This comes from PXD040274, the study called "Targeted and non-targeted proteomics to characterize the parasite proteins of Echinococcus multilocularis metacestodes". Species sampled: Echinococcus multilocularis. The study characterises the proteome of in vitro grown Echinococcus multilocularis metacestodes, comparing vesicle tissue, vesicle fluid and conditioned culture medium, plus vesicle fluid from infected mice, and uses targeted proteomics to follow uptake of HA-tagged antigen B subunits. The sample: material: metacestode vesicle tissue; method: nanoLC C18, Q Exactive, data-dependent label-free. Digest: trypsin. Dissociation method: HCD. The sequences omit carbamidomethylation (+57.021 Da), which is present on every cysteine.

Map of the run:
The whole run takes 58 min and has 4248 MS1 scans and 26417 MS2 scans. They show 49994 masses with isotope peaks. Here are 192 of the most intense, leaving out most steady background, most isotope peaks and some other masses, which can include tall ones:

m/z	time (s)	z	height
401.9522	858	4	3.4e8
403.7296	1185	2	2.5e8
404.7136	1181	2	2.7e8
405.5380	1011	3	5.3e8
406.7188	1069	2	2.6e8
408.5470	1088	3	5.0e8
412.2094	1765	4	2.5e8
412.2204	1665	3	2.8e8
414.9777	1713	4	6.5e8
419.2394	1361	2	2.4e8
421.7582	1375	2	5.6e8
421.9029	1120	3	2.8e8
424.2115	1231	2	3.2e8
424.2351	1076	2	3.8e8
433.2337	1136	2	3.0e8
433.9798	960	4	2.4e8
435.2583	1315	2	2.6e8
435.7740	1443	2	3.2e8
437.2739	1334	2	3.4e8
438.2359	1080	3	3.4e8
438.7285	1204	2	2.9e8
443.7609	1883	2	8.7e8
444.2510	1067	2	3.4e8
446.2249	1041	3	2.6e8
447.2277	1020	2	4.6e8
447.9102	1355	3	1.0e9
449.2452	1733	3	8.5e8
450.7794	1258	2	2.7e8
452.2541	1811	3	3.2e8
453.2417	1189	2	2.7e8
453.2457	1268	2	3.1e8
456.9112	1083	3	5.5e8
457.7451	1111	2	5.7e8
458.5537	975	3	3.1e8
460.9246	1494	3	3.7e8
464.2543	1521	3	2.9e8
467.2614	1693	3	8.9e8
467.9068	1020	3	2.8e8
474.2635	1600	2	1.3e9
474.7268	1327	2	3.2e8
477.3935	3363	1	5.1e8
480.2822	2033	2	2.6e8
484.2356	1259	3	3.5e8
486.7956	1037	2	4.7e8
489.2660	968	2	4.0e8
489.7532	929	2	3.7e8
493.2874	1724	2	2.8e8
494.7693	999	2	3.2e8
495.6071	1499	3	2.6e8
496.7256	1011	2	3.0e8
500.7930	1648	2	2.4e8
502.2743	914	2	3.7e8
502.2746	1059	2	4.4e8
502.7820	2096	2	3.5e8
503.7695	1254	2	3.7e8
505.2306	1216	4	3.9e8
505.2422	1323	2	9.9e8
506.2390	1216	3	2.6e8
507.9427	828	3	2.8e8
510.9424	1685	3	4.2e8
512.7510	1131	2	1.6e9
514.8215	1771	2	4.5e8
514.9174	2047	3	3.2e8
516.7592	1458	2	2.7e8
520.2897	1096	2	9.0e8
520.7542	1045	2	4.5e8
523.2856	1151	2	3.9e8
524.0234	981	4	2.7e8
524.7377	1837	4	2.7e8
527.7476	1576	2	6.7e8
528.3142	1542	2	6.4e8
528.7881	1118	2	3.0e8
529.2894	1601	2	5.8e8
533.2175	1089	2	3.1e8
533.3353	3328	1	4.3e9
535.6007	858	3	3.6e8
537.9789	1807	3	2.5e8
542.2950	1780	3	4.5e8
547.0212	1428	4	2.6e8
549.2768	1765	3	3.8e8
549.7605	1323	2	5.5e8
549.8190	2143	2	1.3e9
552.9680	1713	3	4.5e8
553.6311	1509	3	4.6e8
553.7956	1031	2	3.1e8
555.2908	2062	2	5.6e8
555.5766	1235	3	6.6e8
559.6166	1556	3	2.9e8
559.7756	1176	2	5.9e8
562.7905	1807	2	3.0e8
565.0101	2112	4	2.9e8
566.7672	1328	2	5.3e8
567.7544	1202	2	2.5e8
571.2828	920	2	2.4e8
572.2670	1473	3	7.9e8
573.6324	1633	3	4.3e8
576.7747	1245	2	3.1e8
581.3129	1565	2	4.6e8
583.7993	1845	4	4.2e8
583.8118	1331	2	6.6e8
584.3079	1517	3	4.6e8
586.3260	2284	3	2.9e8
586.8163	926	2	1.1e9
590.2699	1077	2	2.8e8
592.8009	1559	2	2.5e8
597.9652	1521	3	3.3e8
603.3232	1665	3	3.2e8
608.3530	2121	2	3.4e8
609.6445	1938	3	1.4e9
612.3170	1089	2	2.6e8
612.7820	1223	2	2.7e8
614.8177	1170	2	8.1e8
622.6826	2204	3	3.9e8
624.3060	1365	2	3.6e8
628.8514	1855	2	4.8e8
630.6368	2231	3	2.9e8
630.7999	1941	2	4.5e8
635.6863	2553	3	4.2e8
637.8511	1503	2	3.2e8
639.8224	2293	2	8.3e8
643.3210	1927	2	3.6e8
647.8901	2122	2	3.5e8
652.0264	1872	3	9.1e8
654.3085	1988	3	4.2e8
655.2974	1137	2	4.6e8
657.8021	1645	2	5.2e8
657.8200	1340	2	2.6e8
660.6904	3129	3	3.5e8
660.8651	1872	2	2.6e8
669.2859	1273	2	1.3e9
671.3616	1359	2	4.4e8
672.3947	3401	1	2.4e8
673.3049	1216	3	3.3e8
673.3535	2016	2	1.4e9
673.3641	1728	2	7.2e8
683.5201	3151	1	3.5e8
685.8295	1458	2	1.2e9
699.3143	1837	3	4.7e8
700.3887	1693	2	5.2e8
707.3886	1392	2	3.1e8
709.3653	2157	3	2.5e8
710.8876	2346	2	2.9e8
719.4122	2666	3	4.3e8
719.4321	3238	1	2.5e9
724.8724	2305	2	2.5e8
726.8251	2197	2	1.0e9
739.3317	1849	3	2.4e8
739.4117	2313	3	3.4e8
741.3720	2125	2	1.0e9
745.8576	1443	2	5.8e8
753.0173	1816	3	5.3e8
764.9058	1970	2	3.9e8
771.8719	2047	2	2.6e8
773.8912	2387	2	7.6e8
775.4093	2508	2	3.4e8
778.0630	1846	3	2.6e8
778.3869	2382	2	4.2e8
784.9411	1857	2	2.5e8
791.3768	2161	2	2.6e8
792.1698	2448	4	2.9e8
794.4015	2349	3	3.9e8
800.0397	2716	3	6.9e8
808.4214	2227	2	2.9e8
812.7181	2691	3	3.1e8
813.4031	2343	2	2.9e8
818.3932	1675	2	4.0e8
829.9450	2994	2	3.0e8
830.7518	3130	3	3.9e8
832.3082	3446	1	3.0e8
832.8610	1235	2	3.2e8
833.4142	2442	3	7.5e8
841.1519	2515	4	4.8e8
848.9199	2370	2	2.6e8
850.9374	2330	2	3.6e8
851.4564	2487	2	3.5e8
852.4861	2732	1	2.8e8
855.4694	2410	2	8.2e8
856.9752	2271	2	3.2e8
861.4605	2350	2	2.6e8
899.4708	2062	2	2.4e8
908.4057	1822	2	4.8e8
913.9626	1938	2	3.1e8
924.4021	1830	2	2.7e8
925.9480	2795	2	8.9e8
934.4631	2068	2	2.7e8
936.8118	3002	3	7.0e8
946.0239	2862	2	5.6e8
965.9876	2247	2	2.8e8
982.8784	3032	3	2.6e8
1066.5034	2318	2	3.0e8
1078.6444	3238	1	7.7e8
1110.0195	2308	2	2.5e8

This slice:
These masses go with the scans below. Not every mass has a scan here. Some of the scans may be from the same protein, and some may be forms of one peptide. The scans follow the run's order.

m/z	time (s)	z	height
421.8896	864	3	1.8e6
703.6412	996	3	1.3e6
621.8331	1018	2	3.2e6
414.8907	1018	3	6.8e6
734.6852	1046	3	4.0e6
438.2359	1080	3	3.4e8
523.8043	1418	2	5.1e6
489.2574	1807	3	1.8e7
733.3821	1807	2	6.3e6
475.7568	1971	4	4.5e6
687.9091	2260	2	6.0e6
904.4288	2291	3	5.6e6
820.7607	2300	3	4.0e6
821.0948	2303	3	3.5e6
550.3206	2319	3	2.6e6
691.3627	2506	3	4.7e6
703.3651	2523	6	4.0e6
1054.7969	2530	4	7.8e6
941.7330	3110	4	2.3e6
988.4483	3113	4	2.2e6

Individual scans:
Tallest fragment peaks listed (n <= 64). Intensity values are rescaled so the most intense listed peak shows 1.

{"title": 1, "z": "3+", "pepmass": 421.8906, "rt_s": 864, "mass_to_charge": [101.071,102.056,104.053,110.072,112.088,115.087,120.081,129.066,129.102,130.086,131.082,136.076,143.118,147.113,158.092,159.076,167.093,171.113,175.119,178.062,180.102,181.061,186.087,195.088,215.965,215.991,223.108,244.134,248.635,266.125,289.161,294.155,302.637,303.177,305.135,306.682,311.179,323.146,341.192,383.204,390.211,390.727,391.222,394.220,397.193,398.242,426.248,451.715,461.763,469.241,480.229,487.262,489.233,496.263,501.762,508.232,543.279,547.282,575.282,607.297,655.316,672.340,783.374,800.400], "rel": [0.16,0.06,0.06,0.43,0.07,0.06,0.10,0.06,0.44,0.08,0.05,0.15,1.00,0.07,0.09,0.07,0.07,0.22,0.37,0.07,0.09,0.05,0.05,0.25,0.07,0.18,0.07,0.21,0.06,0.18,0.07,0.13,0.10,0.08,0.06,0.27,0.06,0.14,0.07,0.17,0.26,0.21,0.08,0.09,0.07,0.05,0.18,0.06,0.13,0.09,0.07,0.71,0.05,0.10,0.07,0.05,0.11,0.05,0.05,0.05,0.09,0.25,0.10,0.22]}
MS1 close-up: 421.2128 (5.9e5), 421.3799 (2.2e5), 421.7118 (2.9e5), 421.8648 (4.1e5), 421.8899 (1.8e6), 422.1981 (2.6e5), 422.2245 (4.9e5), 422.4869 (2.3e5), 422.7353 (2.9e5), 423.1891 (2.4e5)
First choice: GLVGHQGQPSGAR [very strong, 99%]
From: non-specific serine/threonine protein kinase (EmuJ_000089800, A0A087VYF4)
Peak identities: 175.119 y1; 303.177 y3; 390.211 y4; 487.262 y5; 244.134 y5 2+; 672.340 y7; 800.400 y8; 547.282 y11 2+; 171.113 b2; 158.092 y1-NH3; 655.316 y7-NH3; 783.374 y8-NH3; 489.233 y10-NH3 2+; 143.118 a2; 129.066 int. GA; 167.093 int. GH-CO; 186.087 int. QG; 195.088 int. GH; 266.125 int. HQ; 294.155 int. VGH; 323.146 int. GHQ; 101.071 imm. Q; 110.072 imm. H; 112.088 imm. R-NH3

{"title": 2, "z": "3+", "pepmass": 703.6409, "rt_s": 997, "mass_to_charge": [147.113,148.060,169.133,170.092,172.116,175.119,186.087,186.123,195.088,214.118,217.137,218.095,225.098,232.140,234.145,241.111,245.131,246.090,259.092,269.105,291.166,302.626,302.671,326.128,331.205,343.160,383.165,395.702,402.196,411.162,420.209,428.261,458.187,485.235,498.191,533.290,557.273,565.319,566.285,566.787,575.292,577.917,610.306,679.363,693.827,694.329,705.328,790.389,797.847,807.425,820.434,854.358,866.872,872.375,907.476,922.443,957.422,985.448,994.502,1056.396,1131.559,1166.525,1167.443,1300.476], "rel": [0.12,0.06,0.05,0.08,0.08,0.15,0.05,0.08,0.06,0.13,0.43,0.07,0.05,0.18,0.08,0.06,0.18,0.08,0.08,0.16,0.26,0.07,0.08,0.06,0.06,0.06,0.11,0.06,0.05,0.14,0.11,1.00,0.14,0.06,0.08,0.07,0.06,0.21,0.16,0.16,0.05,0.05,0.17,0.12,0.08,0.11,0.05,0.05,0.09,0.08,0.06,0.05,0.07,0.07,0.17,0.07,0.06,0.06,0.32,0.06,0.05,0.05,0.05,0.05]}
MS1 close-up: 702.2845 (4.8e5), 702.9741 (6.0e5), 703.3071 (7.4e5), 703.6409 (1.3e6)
First choice: no peptide assigned

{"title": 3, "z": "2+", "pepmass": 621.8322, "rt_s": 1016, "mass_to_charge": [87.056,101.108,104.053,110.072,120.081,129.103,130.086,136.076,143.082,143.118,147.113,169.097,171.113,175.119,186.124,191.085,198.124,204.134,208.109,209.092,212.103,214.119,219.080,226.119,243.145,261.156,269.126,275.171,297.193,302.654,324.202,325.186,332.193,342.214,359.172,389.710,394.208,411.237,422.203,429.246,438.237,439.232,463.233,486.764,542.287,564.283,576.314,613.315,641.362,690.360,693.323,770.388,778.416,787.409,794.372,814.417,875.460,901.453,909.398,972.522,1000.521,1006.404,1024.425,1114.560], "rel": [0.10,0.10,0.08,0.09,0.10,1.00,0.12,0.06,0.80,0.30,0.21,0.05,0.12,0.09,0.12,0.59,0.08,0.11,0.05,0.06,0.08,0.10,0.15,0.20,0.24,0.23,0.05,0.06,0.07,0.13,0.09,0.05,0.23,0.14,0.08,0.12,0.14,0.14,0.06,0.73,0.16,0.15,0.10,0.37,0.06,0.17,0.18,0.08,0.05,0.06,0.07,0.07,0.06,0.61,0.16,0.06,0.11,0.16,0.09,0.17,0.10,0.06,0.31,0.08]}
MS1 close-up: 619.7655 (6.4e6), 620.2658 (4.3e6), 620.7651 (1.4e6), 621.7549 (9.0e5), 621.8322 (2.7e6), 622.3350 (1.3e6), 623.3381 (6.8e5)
First choice: KNVNPNFPAGGK [very strong, 99%]
From: NADH cytochrome b5 reductase 3 (EmuJ_000865900, A0A068YCN9)
Peak identities: 147.113 y1; 204.134 y2; 261.156 y3; 332.193 y4; 429.246 y5; 576.314 y6; 690.360 y7; 787.409 y8; 394.208 y8 2+; 901.453 y9; 1000.521 y10; 1114.560 y11; 243.145 b2; 342.214 b3; 814.417 b7; 129.103 y1-H2O; 130.086 y1-NH3; 186.124 y2-H2O; 770.388 y8-NH3; 226.119 b2-NH3; 324.202 b3-H2O; 325.186 b3-NH3; 439.232 b4-NH3; 101.108 a1; 613.315 precursor-NH3 2+; 169.097 int. PA; 212.103 int. NP; 214.119 int. NV; 359.172 int. PNF; 87.056 imm. N; 120.081 imm. F
Probably mixed in: SMDDTETMGGAK (2+), giving 219.080 b2; 275.171 y3; 463.233 y5; 564.283 y6; 693.323 y7; 794.372 y8; 909.398 y9; 1024.425 y10

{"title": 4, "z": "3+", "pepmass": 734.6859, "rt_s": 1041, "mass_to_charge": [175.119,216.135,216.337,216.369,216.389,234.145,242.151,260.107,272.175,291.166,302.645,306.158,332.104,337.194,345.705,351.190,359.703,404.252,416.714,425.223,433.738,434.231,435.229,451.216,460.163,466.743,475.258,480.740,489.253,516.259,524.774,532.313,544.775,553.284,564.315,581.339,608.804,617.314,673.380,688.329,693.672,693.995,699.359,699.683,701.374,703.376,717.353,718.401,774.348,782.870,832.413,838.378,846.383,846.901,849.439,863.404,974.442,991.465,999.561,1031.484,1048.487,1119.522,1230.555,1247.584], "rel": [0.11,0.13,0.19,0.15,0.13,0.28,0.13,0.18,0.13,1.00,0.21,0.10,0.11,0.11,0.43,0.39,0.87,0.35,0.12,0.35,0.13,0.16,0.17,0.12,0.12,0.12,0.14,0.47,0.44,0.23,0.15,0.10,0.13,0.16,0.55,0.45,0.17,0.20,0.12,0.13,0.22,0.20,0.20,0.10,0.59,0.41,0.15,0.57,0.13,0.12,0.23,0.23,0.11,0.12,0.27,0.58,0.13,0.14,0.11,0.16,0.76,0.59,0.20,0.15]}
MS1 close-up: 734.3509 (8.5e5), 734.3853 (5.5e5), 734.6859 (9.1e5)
First choice: IPNWCALVEQAMCFLHGR [weak, 55%]
From: Protein FAM160A1 (EmuJ_001179600, A0A068Y0D6), if the peptide is right
Peak identities: 175.119 y1; 991.465 y8; 1119.522 y9; 846.383 y14 2+; 351.190 y3-H2O; 974.442 y8-NH3; 1230.555 y10-H2O; 838.378 b7-NH3

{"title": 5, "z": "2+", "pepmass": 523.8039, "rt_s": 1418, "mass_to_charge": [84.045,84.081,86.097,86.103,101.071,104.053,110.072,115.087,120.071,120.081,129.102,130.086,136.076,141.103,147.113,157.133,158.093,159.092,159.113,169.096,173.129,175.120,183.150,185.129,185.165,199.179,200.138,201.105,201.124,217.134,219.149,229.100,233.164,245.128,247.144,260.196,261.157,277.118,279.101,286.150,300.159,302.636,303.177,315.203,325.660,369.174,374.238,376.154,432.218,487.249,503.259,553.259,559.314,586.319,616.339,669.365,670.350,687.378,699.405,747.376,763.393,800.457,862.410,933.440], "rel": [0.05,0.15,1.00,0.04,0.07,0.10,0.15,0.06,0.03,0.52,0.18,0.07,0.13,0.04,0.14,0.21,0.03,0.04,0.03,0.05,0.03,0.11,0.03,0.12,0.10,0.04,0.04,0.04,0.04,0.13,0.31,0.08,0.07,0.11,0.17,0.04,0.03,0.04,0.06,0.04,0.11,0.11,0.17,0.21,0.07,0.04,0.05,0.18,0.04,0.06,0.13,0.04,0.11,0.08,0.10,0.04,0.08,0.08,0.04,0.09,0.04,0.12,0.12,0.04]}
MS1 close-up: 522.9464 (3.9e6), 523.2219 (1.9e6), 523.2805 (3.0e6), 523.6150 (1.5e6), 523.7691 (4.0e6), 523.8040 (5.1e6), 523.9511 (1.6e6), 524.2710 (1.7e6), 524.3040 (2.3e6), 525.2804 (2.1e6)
First choice: VFLQGQNIK [very strong, 99%]
From: NADH cytochrome b5 reductase 3 (EmuJ_000865900, A0A068YCN9)
Peak identities: 147.113 y1; 260.196 y2; 374.238 y3; 559.314 y5; 687.378 y6; 800.457 y7; 247.144 b2; 129.102 y1-H2O; 130.086 y1-NH3; 670.350 y6-NH3; 219.149 a2; 84.045 imm. Q-NH3; 84.081 imm. K-NH3; 86.097 imm. L/I; 101.071 imm. Q; 120.081 imm. F
Probably mixed in: LADMLAEQR (2+), giving 175.120 y1; 185.129 b2; 303.177 y2; 432.218 y3; 503.259 y4; 616.339 y5; 747.376 y6; 862.410 y7; 933.440 y8

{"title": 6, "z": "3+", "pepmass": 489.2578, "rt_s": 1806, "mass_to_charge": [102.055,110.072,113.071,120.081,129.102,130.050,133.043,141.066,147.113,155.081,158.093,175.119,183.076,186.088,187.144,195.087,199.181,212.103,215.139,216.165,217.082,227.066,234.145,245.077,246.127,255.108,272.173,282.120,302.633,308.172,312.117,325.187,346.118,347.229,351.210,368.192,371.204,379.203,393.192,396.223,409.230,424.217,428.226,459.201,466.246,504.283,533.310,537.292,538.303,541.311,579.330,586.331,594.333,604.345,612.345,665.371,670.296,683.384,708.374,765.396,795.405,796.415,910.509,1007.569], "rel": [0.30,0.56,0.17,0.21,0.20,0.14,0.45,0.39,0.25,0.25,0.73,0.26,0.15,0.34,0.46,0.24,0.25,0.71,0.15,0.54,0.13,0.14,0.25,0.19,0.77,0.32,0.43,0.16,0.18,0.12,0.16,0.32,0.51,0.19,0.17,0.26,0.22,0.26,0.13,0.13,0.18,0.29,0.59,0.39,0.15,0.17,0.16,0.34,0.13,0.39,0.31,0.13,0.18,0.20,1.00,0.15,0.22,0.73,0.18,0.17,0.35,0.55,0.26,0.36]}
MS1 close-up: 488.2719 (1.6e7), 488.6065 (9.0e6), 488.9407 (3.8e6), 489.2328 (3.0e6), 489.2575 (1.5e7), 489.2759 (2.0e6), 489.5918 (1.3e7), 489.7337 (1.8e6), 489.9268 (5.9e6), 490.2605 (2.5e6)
First choice: NACLPNLAALGHSK [very strong, 99%]
From: NADH cytochrome b5 reductase 3 (EmuJ_000865900, A0A068YCN9)
Peak identities: 147.113 y1; 234.145 y2; 371.204 y3; 428.226 y4; 541.311 y5; 612.345 y6; 683.384 y7; 910.509 y9; 1007.569 y10; 504.283 y10 2+; 186.088 b2; 346.118 b3; 459.201 b4; 670.296 b6; 129.102 y1-H2O; 594.333 y6-H2O; 665.371 y7-H2O; 158.093 a2; 282.120 int. GHS; 308.172 int. LGH; 325.187 int. LPN; 396.223 int. PNLA; 110.072 imm. H; 133.043 imm. C(cam)

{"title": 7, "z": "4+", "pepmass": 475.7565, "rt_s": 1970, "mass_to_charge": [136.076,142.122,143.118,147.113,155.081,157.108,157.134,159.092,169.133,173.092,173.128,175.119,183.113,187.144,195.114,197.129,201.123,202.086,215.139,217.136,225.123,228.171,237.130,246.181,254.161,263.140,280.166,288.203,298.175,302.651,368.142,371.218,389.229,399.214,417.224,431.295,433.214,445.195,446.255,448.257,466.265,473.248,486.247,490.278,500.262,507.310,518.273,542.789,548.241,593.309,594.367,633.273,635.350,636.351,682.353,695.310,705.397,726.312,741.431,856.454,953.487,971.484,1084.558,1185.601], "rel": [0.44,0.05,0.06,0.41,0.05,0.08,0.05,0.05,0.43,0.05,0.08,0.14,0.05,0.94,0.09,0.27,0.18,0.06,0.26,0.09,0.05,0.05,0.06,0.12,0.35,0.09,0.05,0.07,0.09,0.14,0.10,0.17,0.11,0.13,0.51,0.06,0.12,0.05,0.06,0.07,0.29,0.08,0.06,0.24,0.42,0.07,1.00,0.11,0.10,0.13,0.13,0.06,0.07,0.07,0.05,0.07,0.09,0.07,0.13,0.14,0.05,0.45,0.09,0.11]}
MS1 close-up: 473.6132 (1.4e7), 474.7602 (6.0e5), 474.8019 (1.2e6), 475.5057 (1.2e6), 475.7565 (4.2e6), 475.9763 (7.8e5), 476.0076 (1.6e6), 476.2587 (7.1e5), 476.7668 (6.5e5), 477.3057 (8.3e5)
First choice: RPYTPVTLDDFKGYVK selected as M+1 [very strong, 99%]
From: NADH cytochrome b5 reductase 3 (EmuJ_000865900, A0A068YCN9)
Peak identities: 147.113 y1; 246.181 y2; 466.265 y4; 594.367 y5; 741.431 y6; 371.218 y6 2+; 856.454 y7; 971.484 y8; 486.247 y8 2+; 1084.558 y9; 542.789 y9 2+; 1185.601 y10; 593.309 y10 2+; 254.161 b2; 417.224 b3; 518.273 b4; 228.171 y2-H2O; 448.257 y4-H2O; 225.123 y4-NH3 2+; 399.214 b3-H2O; 500.262 b4-H2O; 389.229 a3; 490.278 a4; 169.133 int. PV-CO; 173.128 int. VT-CO; 183.113 int. VT-H2O; 187.144 int. TL-CO; 197.129 int. PV; 201.123 int. VT; 215.139 int. TL; 263.140 int. YV; 280.166 int. TPV-H2O; 298.175 int. TPV; 445.195 int. TLDD; 136.076 imm. Y

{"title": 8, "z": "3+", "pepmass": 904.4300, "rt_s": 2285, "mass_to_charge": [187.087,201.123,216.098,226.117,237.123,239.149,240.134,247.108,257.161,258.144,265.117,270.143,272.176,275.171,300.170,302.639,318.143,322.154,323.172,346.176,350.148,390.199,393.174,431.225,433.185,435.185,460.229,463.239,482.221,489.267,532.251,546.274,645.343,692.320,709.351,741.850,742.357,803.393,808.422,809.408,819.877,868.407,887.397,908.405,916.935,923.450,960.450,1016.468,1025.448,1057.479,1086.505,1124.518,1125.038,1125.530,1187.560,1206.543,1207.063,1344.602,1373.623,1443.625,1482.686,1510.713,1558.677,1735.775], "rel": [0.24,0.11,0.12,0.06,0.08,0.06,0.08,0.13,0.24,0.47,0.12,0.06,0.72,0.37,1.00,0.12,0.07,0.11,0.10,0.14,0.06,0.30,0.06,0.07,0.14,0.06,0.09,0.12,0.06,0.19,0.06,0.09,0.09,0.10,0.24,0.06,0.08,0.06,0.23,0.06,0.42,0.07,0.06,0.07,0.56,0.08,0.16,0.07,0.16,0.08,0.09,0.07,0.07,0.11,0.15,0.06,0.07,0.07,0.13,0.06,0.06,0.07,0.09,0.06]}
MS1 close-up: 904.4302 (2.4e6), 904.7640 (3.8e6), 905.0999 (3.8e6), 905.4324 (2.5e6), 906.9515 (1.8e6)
First choice: IWYTVESPPQHWTYDVGYVDQK [very strong, 99%]
From: NADH cytochrome b5 reductase 3 (EmuJ_000865900, A0A068YCN9)
Peak identities: 275.171 y2; 390.199 y3; 489.267 y4; 709.351 y6; 808.422 y7; 923.450 y8; 1086.505 y9; 1187.560 y10; 1373.623 y11; 1510.713 y12; 819.877 y13 2+; 868.407 y14 2+; 916.935 y15 2+; 960.450 y16 2+; 1125.038 y19 2+; 1206.543 y20 2+; 300.170 b2; 463.239 b3; 257.161 y2-H2O; 258.144 y2-NH3; 187.087 y3-NH3 2+; 692.320 y6-NH3; 346.176 y6-H2O 2+; 1016.468 y17-NH3 2+; 546.274 b4-H2O; 645.343 b5-H2O; 272.176 a2; 201.123 int. TV; 226.117 int. PQ; 237.123 int. YT-CO; 247.108 int. YT-H2O; 265.117 int. YT; 322.154 int. WY-CO; 323.172 int. PPQ; 350.148 int. WY; 435.185 int. YDVG; 460.229 int. PPQH; 1125.530 y19 2+ iso1

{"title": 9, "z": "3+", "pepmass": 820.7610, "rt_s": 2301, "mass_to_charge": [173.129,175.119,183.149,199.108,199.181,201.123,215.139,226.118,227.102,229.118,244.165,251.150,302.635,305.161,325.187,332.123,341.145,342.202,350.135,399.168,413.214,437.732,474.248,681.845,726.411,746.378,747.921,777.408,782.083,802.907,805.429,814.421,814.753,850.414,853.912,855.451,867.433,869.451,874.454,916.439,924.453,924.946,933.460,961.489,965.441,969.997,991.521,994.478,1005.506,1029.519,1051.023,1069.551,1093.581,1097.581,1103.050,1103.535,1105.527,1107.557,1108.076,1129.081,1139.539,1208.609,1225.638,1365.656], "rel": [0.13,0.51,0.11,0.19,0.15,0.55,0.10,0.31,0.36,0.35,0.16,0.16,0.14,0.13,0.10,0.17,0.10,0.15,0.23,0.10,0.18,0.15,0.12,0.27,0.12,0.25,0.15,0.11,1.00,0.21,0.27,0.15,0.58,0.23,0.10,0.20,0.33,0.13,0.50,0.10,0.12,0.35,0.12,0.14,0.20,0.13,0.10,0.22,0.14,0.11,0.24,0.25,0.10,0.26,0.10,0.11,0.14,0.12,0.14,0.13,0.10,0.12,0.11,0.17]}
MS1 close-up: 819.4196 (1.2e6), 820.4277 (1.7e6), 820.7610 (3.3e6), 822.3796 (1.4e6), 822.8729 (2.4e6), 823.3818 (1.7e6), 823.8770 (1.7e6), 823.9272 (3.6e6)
First choice: DILLRDELEQLRDQNSAQFR selected as M+1 [very strong, 99%]
From: NADH cytochrome b5 reductase 3 (EmuJ_000865900, A0A068YCN9)
Peak identities: 175.119 y1; 850.414 y7; 965.441 y8; 681.845 y11 2+; 746.378 y12 2+; 802.907 y13 2+; 867.433 y14 2+; 924.946 y15 2+; 782.083 y19 3+; 229.118 b2; 342.202 b3; 726.411 b6; 855.451 b7; 1097.581 b9; 1225.638 b10; 747.921 b12 2+; 805.429 b13 2+; 869.451 b14 2+; 969.997 b16 2+; 1005.506 b17 2+; 1069.551 b18 2+; 305.161 y2-NH3; 1103.535 y9-H2O; 916.439 y15-NH3 2+; 994.478 y16-NH3 2+; 1051.023 y17-NH3 2+; 1107.557 y18-NH3 2+; 1208.609 b10-NH3; 961.489 b16-NH3 2+; 201.123 a2; 814.421 precursor-H2O 3+; 814.753 precursor-NH3 3+

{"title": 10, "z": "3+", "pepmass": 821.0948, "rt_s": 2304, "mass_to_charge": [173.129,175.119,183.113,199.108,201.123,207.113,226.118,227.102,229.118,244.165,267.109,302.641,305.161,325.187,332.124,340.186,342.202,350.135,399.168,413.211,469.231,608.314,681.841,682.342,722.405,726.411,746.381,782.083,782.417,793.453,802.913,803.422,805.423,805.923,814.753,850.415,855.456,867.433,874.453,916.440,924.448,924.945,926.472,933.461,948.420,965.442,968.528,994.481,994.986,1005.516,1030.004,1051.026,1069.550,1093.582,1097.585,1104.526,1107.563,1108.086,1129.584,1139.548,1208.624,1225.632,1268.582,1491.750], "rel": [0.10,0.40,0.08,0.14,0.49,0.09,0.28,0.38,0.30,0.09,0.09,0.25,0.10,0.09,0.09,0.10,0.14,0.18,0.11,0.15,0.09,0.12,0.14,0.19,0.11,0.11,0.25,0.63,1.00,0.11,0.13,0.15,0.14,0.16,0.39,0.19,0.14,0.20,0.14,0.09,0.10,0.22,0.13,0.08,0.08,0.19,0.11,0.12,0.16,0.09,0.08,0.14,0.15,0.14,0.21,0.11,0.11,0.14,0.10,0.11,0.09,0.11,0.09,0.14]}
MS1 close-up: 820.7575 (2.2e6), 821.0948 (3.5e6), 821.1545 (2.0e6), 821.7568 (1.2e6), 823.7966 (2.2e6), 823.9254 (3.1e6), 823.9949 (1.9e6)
First choice: DILLRDELEQLRDQNSAQFR selected as M+2 [very strong, 99%]
From: NADH cytochrome b5 reductase 3 (EmuJ_000865900, A0A068YCN9)
Peak identities: 175.119 y1; 608.314 y5; 850.415 y7; 965.442 y8; 681.841 y11 2+; 802.913 y13 2+; 867.433 y14 2+; 924.945 y15 2+; 782.083 y19 3+; 229.118 b2; 342.202 b3; 726.411 b6; 855.456 b7; 968.528 b8; 1097.585 b9; 1225.632 b10; 805.423 b13 2+; 926.472 b15 2+; 1005.516 b17 2+; 1069.550 b18 2+; 305.161 y2-NH3; 948.420 y8-NH3; 1104.526 y9-NH3; 916.440 y15-NH3 2+; 994.481 y16-NH3 2+; 1051.026 y17-NH3 2+; 1107.563 y18-NH3 2+; 1208.624 b10-NH3; 201.123 a2; 814.753 precursor-NH3 3+; 682.342 y11 2+ iso1; 782.417 y19 3+ iso1; 803.422 y13 2+ iso1; 805.923 b13 2+ iso1; 994.986 y16-NH3 2+ iso1

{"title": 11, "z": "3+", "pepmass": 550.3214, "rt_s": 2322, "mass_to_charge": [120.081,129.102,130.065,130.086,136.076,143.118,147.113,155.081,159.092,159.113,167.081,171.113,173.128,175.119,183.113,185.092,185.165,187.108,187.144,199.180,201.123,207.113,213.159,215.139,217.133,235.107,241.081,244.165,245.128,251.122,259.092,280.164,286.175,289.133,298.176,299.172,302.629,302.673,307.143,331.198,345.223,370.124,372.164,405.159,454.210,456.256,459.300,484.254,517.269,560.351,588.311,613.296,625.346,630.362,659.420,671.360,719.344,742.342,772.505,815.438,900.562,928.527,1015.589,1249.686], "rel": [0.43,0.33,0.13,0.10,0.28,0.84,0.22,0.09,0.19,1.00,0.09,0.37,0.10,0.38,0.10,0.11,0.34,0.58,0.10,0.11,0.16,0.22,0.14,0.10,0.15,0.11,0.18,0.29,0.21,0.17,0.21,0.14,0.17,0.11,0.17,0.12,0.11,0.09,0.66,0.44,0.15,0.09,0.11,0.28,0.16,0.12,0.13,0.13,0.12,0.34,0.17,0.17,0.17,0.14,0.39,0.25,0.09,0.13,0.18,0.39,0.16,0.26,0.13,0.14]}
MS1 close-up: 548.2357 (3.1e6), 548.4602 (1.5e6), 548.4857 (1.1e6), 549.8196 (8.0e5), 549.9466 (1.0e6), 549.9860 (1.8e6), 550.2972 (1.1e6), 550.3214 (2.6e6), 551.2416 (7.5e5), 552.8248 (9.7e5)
First choice: SVVISFDQLVTGVKR selected as M+1 [very strong, 99%]
From: Programmed cell death protein 4 (EmuJ_000802600, A0A068Y7G5)
Peak identities: 175.119 y1; 459.300 y4; 560.351 y5; 659.420 y6; 772.505 y7; 900.562 y8; 1015.589 y9; 1249.686 y11; 625.346 y11 2+; 187.108 b2; 286.175 b3; 159.113 a2; 120.081 imm. F

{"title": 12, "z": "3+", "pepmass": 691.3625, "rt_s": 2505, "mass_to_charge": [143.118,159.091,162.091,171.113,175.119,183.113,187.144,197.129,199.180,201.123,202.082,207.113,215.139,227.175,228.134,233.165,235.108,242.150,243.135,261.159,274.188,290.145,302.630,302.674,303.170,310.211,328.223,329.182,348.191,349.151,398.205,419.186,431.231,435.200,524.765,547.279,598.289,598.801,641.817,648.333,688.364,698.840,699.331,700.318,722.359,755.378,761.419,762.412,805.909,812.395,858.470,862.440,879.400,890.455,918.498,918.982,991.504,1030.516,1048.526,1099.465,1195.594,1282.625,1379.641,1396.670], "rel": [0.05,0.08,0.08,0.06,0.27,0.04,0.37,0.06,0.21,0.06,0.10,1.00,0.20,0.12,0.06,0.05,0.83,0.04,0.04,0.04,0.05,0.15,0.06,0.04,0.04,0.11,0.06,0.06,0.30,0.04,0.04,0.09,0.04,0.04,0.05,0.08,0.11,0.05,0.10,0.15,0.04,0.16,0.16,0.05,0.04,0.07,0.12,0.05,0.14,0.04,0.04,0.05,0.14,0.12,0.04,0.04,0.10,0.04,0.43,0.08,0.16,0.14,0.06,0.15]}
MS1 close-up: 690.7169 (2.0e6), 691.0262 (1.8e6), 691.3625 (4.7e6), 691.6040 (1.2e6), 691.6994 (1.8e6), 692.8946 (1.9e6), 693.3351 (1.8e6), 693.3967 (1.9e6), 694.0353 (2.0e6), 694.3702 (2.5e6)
First choice: SFLITINSFGTELTKEDR selected as M+1 [very strong, 99%]
From: V-type proton ATPase subunit (A0A068Y951)
Peak identities: 175.119 y1; 290.145 y2; 419.186 y3; 547.279 y4; 648.333 y5; 761.419 y6; 890.455 y7; 991.504 y8; 1048.526 y9; 524.765 y9 2+; 1195.594 y10; 1282.625 y11; 641.817 y11 2+; 1396.670 y12; 698.840 y12 2+; 755.378 y13 2+; 805.909 y14 2+; 862.440 y15 2+; 918.982 y16 2+; 235.108 b2; 348.191 b3; 1030.516 y9-H2O; 1379.641 y12-NH3; 858.470 b8-H2O; 207.113 a2; 187.144 int. IT-CO; 197.129 int. IT-H2O; 199.180 int. LI-CO; 202.082 int. NS; 215.139 int. IT; 227.175 int. LI; 228.134 int. IN; 233.165 int. FL-CO; 243.135 int. EL; 261.159 int. FL; 310.211 int. LIT-H2O; 328.223 int. LIT; 329.182 int. TIN; 349.151 int. NSF

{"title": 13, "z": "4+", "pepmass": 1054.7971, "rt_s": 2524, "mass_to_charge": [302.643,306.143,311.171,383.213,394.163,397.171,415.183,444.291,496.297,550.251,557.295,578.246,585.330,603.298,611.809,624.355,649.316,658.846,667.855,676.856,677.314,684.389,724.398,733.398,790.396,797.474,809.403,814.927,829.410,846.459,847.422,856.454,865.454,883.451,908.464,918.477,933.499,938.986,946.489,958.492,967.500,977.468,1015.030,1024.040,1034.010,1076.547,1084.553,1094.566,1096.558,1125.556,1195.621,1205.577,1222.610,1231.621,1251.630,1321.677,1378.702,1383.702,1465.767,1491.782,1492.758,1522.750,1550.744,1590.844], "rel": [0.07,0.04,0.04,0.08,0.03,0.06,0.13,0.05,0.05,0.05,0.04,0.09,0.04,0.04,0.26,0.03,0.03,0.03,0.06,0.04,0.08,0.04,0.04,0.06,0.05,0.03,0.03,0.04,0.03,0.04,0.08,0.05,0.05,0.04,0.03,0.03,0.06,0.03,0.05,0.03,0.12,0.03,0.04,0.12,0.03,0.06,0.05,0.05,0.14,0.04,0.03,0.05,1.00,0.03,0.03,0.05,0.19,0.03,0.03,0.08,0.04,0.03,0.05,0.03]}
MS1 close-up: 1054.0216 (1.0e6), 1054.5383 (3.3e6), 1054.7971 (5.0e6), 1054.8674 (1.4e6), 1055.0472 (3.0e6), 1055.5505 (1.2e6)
First choice: LVDKEVITHDTTLYTFGLPSTEYVLGVPAGNCVQLHAR selected as M+2 [very strong, 99%]
From: NADH cytochrome b5 reductase 3 (EmuJ_000865900, A0A068YCN9)
Peak identities: 383.213 y3; 496.297 y4; 624.355 y5; 883.451 y7; 1125.556 y10; 1222.610 y11; 611.809 y11 2+; 1321.677 y12; 1378.702 y13; 1491.782 y14; 1590.844 y15; 1084.553 y20 2+; 585.330 b5; 684.389 b6; 797.474 b7; 676.856 b12 2+; 733.398 b13 2+; 814.927 b14 2+; 865.454 b15 2+; 938.986 b16 2+; 967.500 b17 2+; 1024.040 b18 2+; 908.464 b24 3+; 1205.577 y11-NH3; 603.298 y11-NH3 2+; 667.855 b12-H2O 2+; 724.398 b13-H2O 2+; 856.454 b15-H2O 2+; 958.492 b17-H2O 2+; 1015.030 b18-H2O 2+; 306.143 int. TFG; 394.163 int. TEY; 415.183 int. PSTE; 578.246 int. PSTEY; 677.314 int. PSTEYV

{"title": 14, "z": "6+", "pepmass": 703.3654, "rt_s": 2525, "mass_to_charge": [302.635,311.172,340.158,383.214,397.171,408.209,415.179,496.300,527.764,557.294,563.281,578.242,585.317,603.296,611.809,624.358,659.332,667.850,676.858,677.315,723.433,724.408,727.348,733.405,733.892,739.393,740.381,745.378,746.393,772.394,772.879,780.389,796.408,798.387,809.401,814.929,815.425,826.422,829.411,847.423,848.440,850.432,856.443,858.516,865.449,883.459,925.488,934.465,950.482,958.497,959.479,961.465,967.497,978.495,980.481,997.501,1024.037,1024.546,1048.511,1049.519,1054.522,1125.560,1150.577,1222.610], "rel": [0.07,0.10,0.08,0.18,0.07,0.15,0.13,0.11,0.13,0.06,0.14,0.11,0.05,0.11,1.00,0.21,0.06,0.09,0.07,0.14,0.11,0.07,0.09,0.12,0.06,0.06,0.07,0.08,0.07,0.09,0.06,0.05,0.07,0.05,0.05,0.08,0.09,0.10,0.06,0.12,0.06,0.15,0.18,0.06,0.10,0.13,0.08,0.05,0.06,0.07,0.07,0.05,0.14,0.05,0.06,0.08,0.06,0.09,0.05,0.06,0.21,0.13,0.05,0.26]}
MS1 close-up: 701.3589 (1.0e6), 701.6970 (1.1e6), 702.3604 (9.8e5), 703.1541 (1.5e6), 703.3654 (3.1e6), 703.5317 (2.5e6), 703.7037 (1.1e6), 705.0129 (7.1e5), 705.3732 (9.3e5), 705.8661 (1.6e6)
First choice: LVDKEVITHDTTLYTFGLPSTEYVLGVPAGNCVQLHAR selected as M+1 [strong, 90%]
From: NADH cytochrome b5 reductase 3 (EmuJ_000865900, A0A068YCN9)
Peak identities: 383.214 y3; 496.300 y4; 624.358 y5; 723.433 y6; 883.459 y7; 997.501 y8; 1054.522 y9; 527.764 y9 2+; 1125.560 y10; 563.281 y10 2+; 1222.610 y11; 611.809 y11 2+; 408.209 y11 3+; 746.393 y14 2+; 585.317 b5; 676.858 b12 2+; 733.405 b13 2+; 814.929 b14 2+; 865.449 b15 2+; 967.497 b17 2+; 1024.037 b18 2+; 980.481 y8-NH3; 603.296 y11-NH3 2+; 667.850 b12-H2O 2+; 856.443 b15-H2O 2+; 958.497 b17-H2O 2+; 415.179 int. PSTE; 578.242 int. PSTEY; 677.315 int. PSTEYV; 815.425 b14 2+ iso1; 1024.546 b18 2+ iso1

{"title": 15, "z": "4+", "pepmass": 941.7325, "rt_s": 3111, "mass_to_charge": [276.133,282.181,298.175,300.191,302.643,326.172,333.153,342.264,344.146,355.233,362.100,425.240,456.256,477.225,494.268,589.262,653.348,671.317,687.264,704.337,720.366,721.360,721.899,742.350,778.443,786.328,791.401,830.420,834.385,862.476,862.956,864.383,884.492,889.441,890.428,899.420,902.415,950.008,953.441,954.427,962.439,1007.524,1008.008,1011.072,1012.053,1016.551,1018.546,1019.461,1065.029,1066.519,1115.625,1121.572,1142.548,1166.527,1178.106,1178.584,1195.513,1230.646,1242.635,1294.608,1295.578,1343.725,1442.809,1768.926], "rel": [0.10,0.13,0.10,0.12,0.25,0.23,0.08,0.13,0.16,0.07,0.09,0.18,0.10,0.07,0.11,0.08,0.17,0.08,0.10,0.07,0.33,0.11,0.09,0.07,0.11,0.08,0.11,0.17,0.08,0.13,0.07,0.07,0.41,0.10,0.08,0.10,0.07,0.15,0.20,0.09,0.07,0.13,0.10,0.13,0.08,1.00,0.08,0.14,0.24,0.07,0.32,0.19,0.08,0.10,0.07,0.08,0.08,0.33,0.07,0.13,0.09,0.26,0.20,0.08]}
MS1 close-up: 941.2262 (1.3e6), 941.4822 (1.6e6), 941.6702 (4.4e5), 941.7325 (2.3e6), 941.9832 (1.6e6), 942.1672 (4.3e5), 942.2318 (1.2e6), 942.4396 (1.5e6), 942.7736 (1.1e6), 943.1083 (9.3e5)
First choice: VISMSGMQQGFQLLLDDMPDIVIDVPKAPEYVGR selected as M+2 [very strong, 99%]
From: Programmed cell death protein 4 (EmuJ_000802600, A0A068Y7G5)
Peak identities: 494.268 y4; 720.366 y6; 791.401 y7; 1016.551 y9; 1115.625 y10; 1230.646 y11; 1343.725 y12; 1442.809 y13; 721.899 y13 2+; 778.443 y14 2+; 884.492 y16 2+; 950.008 y17 2+; 1007.524 y18 2+; 1065.029 y19 2+; 1121.572 y20 2+; 1178.106 y21 2+; 300.191 b3; 834.385 b8; 962.439 b9; 1019.461 b10; 1166.527 b11; 282.181 b3-H2O; 276.133 int. FQ; 326.172 int. PDI; 333.153 int. QGF; 344.146 int. LDD; 355.233 int. QLL; 362.100 int. DDM; 425.240 int. PDIV; 653.348 int. PDIVID

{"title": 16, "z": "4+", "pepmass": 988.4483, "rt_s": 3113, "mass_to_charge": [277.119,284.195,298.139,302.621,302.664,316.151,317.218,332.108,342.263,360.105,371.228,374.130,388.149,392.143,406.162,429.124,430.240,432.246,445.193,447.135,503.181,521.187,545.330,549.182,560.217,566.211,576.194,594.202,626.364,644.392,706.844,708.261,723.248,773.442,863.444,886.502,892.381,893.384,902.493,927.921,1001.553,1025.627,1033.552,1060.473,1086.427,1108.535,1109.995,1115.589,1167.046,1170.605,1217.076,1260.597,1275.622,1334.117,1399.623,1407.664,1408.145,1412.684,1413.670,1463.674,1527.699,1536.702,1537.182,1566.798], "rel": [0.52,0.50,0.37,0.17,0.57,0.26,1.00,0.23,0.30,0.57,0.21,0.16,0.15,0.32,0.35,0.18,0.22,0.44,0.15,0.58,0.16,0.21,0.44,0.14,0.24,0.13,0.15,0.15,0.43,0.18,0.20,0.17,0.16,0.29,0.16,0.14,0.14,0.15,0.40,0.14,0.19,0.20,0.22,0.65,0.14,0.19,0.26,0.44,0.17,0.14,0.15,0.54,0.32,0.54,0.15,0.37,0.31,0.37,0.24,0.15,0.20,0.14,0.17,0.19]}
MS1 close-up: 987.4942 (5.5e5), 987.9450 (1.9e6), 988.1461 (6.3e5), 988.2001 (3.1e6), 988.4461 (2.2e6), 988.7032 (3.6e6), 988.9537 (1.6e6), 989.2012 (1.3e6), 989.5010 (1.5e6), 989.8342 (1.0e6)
First choice: AVLSDEDFEEFFSTLVHEYYDHCNVEEVIDGLK selected as M+2 [very strong, 99%]
From: Programmed cell death protein 4 (EmuJ_000802600, A0A068Y7G5)
Peak identities: 317.218 y3; 432.246 y4; 545.330 y5; 644.392 y6; 773.442 y7; 902.493 y8; 1001.553 y9; 1115.589 y10; 1275.622 y11; 1412.684 y12; 706.844 y12 2+; 1527.699 y13; 1060.473 y17 2+; 1109.995 y18 2+; 1217.076 y20 2+; 1260.597 y21 2+; 1334.117 y22 2+; 1407.664 y23 2+; 1536.702 y25 2+; 284.195 b3; 371.228 b4; 1463.674 y24-NH3 2+; 277.119 int. FE; 298.139 int. LSD-H2O; 316.151 int. LSD; 332.108 int. SDE; 360.105 int. DED; 388.149 int. FEE-H2O; 392.143 int. EDF; 406.162 int. FEE; 445.193 int. LSDE; 447.135 int. SDED; 521.187 int. EDFE

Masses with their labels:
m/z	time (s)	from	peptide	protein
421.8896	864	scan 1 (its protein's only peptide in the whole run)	GLVGHQGQPSGAR	non-specific serine/threonine protein kinase (A0A087VYF4) (rests on one peptide)
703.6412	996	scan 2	unlabelled	-
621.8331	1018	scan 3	KNVNPNFPAGGK	NADH cytochrome b5 reductase 3 (A0A068YCN9)
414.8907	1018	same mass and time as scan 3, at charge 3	KNVNPNFPAGGK	NADH cytochrome b5 reductase 3 (A0A068YCN9)
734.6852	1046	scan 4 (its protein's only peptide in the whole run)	IPNWCALVEQAMCFLHGR (uncertain)	Protein FAM160A1 (A0A068Y0D6), if the peptide is right (rests on one peptide)
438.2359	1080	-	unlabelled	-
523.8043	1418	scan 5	VFLQGQNIK	NADH cytochrome b5 reductase 3 (A0A068YCN9)
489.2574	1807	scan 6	NACLPNLAALGHSK	NADH cytochrome b5 reductase 3 (A0A068YCN9)
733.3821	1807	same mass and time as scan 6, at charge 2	NACLPNLAALGHSK	NADH cytochrome b5 reductase 3 (A0A068YCN9)
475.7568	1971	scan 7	RPYTPVTLDDFKGYVK selected as M+1	NADH cytochrome b5 reductase 3 (A0A068YCN9)
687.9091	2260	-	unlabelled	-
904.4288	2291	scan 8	IWYTVESPPQHWTYDVGYVDQK	NADH cytochrome b5 reductase 3 (A0A068YCN9)
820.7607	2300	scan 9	DILLRDELEQLRDQNSAQFR selected as M+1	NADH cytochrome b5 reductase 3 (A0A068YCN9)
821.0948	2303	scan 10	DILLRDELEQLRDQNSAQFR selected as M+2	NADH cytochrome b5 reductase 3 (A0A068YCN9)
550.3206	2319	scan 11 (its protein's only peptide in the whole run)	SVVISFDQLVTGVKR selected as M+1	Programmed cell death protein 4 (A0A068Y7G5) (rests on one peptide)
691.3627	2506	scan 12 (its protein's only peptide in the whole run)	SFLITINSFGTELTKEDR selected as M+1	V-type proton ATPase subunit (A0A068Y951) (rests on one peptide)
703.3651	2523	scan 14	LVDKEVITHDTTLYTFGLPSTEYVLGVPAGNCVQLHAR selected as M+1	NADH cytochrome b5 reductase 3 (A0A068YCN9)
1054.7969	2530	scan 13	LVDKEVITHDTTLYTFGLPSTEYVLGVPAGNCVQLHAR selected as M+2	NADH cytochrome b5 reductase 3 (A0A068YCN9)
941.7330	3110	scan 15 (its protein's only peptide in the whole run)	VISMSGMQQGFQLLLDDMPDIVIDVPKAPEYVGR selected as M+2	Programmed cell death protein 4 (A0A068Y7G5) (rests on one peptide)
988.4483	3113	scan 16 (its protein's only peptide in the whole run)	AVLSDEDFEEFFSTLVHEYYDHCNVEEVIDGLK selected as M+2	Programmed cell death protein 4 (A0A068Y7G5) (rests on one peptide)

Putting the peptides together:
- Scans 3, 5, 6, 7, 8, 9, 10, 13 and 14: 7 peptides of NADH cytochrome b5 reductase 3 (EmuJ_000865900, A0A068YCN9). These scans cover residues 65-73, 78-115, 123-138, 146-157, 242-283 and 309-322 of its 328 residues.
- Scans 11, 15 and 16: 3 peptides of Programmed cell death protein 4 (EmuJ_000802600, A0A068Y7G5). These scans cover residues 121-153, 195-228 and 420-434 of its 498 residues.